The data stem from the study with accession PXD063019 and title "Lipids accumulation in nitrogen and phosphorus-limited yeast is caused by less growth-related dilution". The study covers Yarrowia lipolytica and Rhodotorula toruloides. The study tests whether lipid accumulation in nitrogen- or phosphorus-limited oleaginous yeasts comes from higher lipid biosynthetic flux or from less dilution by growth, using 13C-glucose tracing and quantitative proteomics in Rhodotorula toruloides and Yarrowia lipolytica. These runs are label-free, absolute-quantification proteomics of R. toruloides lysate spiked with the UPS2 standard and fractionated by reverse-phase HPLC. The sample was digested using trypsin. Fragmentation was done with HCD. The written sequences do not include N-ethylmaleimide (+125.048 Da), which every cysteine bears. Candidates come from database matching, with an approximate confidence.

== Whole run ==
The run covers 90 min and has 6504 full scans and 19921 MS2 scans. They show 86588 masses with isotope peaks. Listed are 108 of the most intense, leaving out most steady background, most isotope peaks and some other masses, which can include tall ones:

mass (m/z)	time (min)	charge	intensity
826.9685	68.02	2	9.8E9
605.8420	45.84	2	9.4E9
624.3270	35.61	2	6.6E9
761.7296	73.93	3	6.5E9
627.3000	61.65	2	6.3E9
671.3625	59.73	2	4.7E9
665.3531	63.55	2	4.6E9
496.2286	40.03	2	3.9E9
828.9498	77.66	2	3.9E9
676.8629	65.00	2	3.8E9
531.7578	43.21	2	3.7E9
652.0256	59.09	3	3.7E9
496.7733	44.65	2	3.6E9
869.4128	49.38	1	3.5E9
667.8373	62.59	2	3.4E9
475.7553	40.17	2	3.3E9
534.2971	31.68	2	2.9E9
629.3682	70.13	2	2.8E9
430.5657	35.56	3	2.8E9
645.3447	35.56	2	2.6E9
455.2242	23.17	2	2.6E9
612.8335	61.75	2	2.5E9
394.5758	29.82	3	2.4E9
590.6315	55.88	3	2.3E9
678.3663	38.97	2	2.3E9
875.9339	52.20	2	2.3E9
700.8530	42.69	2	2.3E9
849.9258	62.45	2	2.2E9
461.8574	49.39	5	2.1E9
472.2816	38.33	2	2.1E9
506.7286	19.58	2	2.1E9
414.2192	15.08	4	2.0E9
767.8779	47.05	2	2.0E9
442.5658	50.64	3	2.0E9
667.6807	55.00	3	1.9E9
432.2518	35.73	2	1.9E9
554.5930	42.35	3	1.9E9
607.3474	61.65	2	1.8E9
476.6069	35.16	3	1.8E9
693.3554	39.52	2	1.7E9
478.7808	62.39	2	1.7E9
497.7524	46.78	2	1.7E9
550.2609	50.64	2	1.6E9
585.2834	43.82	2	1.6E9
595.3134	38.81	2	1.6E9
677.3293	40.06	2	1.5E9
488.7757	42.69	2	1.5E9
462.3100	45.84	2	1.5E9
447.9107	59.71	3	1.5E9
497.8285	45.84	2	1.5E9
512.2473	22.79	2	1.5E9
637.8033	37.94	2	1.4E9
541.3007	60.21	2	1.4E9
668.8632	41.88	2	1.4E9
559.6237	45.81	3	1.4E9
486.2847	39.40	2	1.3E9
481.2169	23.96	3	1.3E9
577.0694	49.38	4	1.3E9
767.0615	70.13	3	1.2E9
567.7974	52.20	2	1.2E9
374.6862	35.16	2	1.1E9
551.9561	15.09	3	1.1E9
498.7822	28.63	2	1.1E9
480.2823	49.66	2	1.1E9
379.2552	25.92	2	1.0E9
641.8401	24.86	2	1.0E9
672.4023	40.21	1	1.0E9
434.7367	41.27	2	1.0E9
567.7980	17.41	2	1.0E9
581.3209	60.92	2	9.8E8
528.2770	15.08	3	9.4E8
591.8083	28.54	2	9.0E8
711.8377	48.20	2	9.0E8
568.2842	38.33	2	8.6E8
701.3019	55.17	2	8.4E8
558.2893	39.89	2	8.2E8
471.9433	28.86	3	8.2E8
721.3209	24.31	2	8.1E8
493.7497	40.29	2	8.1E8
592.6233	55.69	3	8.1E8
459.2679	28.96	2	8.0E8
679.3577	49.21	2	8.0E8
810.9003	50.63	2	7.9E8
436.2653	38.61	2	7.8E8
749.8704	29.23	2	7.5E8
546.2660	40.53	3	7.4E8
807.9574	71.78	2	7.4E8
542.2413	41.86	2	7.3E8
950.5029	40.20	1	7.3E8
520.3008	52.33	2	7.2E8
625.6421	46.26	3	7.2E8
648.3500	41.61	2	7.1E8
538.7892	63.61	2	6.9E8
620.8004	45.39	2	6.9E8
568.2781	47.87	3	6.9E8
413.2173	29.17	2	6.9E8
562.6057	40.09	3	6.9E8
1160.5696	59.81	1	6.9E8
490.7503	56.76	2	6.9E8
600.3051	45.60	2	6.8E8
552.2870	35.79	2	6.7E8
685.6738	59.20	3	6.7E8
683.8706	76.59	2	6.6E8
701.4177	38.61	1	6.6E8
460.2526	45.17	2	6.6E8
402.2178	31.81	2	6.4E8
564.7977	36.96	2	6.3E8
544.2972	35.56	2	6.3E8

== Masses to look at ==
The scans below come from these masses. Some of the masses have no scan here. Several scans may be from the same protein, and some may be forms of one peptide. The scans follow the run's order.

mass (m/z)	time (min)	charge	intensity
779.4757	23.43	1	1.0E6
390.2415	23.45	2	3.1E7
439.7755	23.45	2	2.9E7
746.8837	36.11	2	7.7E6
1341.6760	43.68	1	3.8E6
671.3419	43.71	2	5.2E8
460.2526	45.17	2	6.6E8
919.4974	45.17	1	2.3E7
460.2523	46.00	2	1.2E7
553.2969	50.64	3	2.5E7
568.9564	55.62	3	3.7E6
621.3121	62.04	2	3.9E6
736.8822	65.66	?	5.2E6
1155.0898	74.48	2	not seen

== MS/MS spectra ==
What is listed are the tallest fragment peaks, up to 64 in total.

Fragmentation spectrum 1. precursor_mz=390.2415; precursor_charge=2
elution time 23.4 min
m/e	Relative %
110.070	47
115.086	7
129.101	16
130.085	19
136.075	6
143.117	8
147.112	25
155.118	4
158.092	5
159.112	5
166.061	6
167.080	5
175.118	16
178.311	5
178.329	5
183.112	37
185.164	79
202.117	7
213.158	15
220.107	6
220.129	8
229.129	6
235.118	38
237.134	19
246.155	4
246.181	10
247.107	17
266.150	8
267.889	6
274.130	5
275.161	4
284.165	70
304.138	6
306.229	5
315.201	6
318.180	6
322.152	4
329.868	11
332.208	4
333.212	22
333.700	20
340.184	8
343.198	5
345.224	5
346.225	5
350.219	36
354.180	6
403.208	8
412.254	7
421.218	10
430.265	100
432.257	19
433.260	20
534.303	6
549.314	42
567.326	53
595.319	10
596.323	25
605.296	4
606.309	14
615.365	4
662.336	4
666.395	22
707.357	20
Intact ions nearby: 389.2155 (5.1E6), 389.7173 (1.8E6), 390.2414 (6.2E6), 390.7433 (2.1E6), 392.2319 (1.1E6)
Ranked matches:
1) IVHPSVK (prob. 99%)
Protein: RHTO0S05e06348g1_1 (RHTO0S_05e06348g, A0A061AZ67)
What each peak is: 110.070 imm H; 129.101 y1-H2O; 130.085 y1-NH3; 147.112 y1; 185.164 a2; 213.158 b2; 235.118 internal-HP; 237.134 internal-VH; 246.181 y2; 275.161 y5-H2O 2+; 284.165 y5 2+; 304.138 internal-HPS-H2O; 315.201 y3-H2O; 322.152 internal-HPS; 332.208 b3-H2O; 333.212 y3; 333.700 y6 2+; 350.219 b3; 412.254 y4-H2O; 421.218 internal-VHPS; 430.265 y4; 534.303 b5; 549.314 y5-H2O; 567.326 y5; 615.365 b6-H2O; 666.395 y6

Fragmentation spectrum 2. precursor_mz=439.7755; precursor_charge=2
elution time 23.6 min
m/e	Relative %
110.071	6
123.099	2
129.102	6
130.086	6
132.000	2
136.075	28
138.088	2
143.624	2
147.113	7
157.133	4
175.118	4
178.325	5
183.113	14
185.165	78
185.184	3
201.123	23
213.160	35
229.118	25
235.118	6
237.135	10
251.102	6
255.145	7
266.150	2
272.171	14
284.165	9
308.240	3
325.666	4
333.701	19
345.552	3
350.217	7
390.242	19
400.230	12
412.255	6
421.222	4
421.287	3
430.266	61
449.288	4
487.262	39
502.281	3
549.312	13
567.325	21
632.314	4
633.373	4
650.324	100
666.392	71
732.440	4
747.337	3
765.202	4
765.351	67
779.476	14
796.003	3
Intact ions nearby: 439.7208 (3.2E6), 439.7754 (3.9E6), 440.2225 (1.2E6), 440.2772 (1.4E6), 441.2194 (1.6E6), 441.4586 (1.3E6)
Relative to scan 1, the neutral mass is about 99.07 Da heavier. The two peak together, so the shorter may have broken off the longer in the ion source. The peaks in common include that scan's y1, y4, y5, y5 2+, y6 and y6 2+. Moved by the same mass: scan 1's b3 to 449.288 (b4 here), b5 to 633.373 (b6 here).
Ranked matches:
1) VIVHPSVK (prob. 99%)
Protein: RHTO0S05e06348g1_1 (RHTO0S_05e06348g, A0A061AZ67)
What each peak is: 110.071 imm H; 129.102 y1-H2O; 130.086 y1-NH3; 147.113 y1; 185.165 a2; 213.160 b2; 235.118 internal-HP; 237.135 internal-VH; 284.165 y5 2+; 333.701 y6 2+; 350.217 internal-IVH; 390.242 y7 2+; 412.255 y4-H2O; 421.222 internal-VHPS; 430.266 y4; 449.288 b4; 549.312 y5-H2O; 567.325 y5; 633.373 b6; 666.392 y6; 732.440 b7; 779.476 y7
Likely co-fragmented peptide: LDYSQPR/2 at m/z 439.72, with 175.118 y1; 229.118 b2; 272.171 y2; 400.230 y3; 487.262 y4; 650.324 y5; 765.351 y6

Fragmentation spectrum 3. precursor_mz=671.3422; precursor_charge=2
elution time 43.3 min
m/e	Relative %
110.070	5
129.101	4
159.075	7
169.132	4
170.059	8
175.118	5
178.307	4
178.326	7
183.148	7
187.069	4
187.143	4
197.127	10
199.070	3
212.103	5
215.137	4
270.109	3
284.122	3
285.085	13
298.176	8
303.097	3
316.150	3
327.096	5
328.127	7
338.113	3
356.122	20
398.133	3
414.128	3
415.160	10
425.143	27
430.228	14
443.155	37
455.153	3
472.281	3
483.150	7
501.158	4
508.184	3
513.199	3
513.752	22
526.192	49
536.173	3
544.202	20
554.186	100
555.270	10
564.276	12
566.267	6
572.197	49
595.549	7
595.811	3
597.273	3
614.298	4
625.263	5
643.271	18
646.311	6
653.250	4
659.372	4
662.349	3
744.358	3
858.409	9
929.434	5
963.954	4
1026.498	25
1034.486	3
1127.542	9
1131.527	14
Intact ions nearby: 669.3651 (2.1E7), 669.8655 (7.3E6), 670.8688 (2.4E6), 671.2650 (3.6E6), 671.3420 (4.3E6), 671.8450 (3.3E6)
Ranked matches:
1) ITTPANWQPGEK (prob. 99%)
Protein: RHTO0S05e06348g1_1 (RHTO0S_05e06348g, A0A061AZ67)
What each peak is: 129.101 y1-H2O; 187.143 a2; 197.127 b2-H2O; 215.137 b2; 284.122 internal-PGE; 298.176 b3-H2O; 316.150 y3-NH3; 430.228 y4; 513.752 y9 2+; 555.270 y10-H2O 2+; 564.276 y10 2+; 597.273 internal-PANWQ; 744.358 y6; 858.409 y7; 929.434 y8; 1026.498 y9; 1127.542 y10

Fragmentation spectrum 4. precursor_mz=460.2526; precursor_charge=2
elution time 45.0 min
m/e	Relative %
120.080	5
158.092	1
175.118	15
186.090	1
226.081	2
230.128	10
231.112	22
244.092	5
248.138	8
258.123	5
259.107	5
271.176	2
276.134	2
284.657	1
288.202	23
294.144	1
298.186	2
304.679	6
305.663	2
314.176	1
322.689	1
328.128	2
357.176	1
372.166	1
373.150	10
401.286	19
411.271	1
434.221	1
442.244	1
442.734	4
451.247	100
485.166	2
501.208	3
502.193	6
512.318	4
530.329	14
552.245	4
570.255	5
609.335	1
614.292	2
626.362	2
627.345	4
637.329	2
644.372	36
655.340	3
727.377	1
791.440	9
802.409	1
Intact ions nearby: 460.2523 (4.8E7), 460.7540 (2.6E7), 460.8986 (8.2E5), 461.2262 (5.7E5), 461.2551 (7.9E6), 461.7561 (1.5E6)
Ranked matches:
1) QFNEILR (prob. 99%)
Protein: RHTO0S05e06348g1_1 (RHTO0S_05e06348g, A0A061AZ67)
What each peak is: 120.080 imm F; 158.092 y1-NH3; 175.118 y1; 226.081 internal-NE-H2O; 244.092 internal-NE; 248.138 a2; 258.123 b2-H2O; 259.107 b2-NH3; 271.176 y2-NH3; 276.134 b2; 288.202 y2; 314.176 y5-NH3 2+; 322.689 y5 2+; 357.176 internal-NEI; 372.166 b3-H2O; 373.150 b3-NH3; 401.286 y3; 451.247 precursor-H2O 2+; 501.208 b4-H2O; 502.193 b4-NH3; 512.318 y4-H2O; 530.329 y4; 614.292 b5-H2O; 626.362 y5-H2O; 627.345 y5-NH3; 644.372 y5; 727.377 b6-H2O; 791.440 y6

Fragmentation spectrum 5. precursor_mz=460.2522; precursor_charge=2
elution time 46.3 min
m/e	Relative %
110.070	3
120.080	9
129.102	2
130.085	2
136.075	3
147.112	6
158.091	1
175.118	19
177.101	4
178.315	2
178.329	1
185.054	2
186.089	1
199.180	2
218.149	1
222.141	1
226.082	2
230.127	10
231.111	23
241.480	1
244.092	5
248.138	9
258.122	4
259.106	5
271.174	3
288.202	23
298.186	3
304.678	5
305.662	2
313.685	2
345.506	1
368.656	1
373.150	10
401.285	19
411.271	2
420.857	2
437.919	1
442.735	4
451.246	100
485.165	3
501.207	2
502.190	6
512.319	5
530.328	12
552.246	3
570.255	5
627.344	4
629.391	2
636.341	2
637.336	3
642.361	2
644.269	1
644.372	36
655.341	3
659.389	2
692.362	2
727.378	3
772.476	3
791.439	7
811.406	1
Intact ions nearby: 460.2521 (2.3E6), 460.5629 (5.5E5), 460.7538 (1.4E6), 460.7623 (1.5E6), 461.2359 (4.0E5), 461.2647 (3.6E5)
The same precursor as scan 4. The peaks in common include that scan's y1, y2, y3, y4, y5 and y6.
Ranked matches:
1) QFNEILR (prob. 99%)
Protein: RHTO0S05e06348g1_1 (RHTO0S_05e06348g, A0A061AZ67)
What each peak is: 120.080 imm F; 158.091 y1-NH3; 175.118 y1; 226.082 internal-NE-H2O; 244.092 internal-NE; 248.138 a2; 258.122 b2-H2O; 259.106 b2-NH3; 271.174 y2-NH3; 288.202 y2; 313.685 y5-H2O 2+; 373.150 b3-NH3; 401.285 y3; 451.246 precursor-H2O 2+; 501.207 b4-H2O; 502.190 b4-NH3; 512.319 y4-H2O; 530.328 y4; 627.344 y5-NH3; 644.372 y5; 727.378 b6-H2O; 791.439 y6

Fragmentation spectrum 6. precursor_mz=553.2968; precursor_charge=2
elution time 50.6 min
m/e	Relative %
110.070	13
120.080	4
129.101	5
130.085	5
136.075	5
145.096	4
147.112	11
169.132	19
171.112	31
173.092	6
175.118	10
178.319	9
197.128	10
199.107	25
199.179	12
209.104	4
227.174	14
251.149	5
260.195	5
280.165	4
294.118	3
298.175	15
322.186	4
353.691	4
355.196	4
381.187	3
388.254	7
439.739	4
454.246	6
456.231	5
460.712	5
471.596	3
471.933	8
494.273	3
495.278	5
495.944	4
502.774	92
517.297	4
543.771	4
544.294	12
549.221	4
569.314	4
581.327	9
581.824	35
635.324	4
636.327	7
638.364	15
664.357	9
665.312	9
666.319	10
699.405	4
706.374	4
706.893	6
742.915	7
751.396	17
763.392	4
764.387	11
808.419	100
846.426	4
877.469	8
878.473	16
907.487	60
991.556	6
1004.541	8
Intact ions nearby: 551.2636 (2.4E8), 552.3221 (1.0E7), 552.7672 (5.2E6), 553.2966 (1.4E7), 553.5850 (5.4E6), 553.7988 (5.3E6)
Ranked matches: unassigned

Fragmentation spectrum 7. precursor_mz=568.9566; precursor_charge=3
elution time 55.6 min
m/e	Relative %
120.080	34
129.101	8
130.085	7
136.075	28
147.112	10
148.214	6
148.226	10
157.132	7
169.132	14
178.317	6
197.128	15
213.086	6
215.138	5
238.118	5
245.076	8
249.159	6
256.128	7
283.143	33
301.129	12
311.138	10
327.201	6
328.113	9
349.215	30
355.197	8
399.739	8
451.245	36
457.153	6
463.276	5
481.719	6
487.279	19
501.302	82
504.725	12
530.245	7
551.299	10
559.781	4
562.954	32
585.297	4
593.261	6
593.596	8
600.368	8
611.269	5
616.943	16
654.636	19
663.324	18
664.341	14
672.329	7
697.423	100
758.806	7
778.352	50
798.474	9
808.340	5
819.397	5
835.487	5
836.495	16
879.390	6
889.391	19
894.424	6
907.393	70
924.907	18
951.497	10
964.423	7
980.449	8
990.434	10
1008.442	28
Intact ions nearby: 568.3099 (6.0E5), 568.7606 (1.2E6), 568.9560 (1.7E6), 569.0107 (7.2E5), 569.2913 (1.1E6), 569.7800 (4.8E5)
Ranked matches:
1) RFFPDDETPVPSAVK (prob. 99%)
Protein: RHTO0S08e00166g1_1 (RHTO0S_08e00166g, A0A061B8W7)
What each peak is: 120.080 imm F; 129.101 y1-H2O; 130.085 y1-NH3; 147.112 y1; 169.132 internal-PV-CO; 197.128 internal-PV; 213.086 internal-PD; 238.118 internal-PSA-H2O; 245.076 internal-DE; 256.128 internal-PSA; 328.113 internal-PDD; 349.215 y7 2+; 355.197 internal-VPSA; 399.739 y8 2+; 451.245 b3; 457.153 internal-PDDE; 501.302 y5; 504.725 b8 2+; 562.954 precursor-H2O 3+; 600.368 y6; 663.324 b5; 697.423 y7; 778.352 b6; 798.474 y8; 907.393 b7; 980.449 a8; 990.434 b8-H2O; 1008.442 b8

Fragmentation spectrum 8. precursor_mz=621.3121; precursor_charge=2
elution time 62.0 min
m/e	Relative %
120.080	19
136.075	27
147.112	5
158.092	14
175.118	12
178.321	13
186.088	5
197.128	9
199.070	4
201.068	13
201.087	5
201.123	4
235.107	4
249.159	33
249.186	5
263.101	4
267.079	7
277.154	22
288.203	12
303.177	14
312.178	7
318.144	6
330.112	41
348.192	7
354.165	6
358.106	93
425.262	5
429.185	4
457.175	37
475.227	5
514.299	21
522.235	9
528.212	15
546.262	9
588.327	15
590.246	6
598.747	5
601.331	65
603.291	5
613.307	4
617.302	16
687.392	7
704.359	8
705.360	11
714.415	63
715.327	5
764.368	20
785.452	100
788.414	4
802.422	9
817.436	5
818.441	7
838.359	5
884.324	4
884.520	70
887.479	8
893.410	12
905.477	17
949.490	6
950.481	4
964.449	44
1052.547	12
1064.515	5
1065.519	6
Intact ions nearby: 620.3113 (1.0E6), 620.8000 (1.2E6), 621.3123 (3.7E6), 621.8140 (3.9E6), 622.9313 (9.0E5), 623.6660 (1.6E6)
Ranked matches:
1) CEVALSPELR (prob. 99%)
Protein: Tubulin-folding cofactor B (FGENESH: predicted gene_16.106, A0A0K3CNL0)
What each peak is: 158.092 y1-NH3; 175.118 y1; 201.068 a1; 201.123 internal-LS; 288.203 y2; 330.112 a2; 358.106 b2; 429.185 a3; 457.175 b3; 514.299 y4; 528.212 b4; 601.331 y5; 714.415 y6; 785.452 y7; 884.520 y8

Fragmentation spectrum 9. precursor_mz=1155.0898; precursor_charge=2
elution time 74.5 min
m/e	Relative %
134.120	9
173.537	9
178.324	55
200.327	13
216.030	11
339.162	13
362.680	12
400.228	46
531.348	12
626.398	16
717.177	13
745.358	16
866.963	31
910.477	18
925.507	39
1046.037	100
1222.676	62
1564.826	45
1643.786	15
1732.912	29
Ranked matches:
1) FAPSSSPAPSSAPSLPSDLIPGAR (prob. 90%)
Protein: Tubulin-folding cofactor B (FGENESH: predicted gene_16.106, A0A0K3CNL0)
What each peak is: 400.228 y4; 626.398 y6; 866.963 y18 2+; 910.477 y19 2+; 925.507 y9; 1046.037 y22 2+; 1222.676 y12; 1564.826 y16; 1732.912 y18

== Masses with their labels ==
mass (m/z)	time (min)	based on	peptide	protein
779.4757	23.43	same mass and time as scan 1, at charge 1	IVHPSVK	RHTO0S05e06348g1_1 (A0A061AZ67)
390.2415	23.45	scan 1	IVHPSVK	RHTO0S05e06348g1_1 (A0A061AZ67)
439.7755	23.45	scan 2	VIVHPSVK	RHTO0S05e06348g1_1 (A0A061AZ67)
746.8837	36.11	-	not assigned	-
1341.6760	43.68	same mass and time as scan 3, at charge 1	ITTPANWQPGEK	RHTO0S05e06348g1_1 (A0A061AZ67)
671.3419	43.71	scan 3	ITTPANWQPGEK	RHTO0S05e06348g1_1 (A0A061AZ67)
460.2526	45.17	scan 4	QFNEILR	RHTO0S05e06348g1_1 (A0A061AZ67)
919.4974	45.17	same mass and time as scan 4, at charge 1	QFNEILR	RHTO0S05e06348g1_1 (A0A061AZ67)
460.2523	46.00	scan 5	QFNEILR	RHTO0S05e06348g1_1 (A0A061AZ67)
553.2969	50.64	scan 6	not assigned	-
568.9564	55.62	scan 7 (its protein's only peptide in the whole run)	RFFPDDETPVPSAVK	RHTO0S08e00166g1_1 (A0A061B8W7) (rests on one peptide)
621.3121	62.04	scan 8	CEVALSPELR	Tubulin-folding cofactor B (A0A0K3CNL0)
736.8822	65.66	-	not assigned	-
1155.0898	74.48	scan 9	FAPSSSPAPSSAPSLPSDLIPGAR	Tubulin-folding cofactor B (A0A0K3CNL0)

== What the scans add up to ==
- Scans 1, 2, 3, 4 and 5: 4 peptides of RHTO0S05e06348g1_1 (RHTO0S_05e06348g, A0A061AZ67). These scans cover residues 158-164 and 177-196 of its 220 residues.
- Scans 8 and 9: 2 peptides of Tubulin-folding cofactor B (FGENESH: predicted gene_16.106, A0A0K3CNL0). These scans cover residues 139-172 of its 252 residues.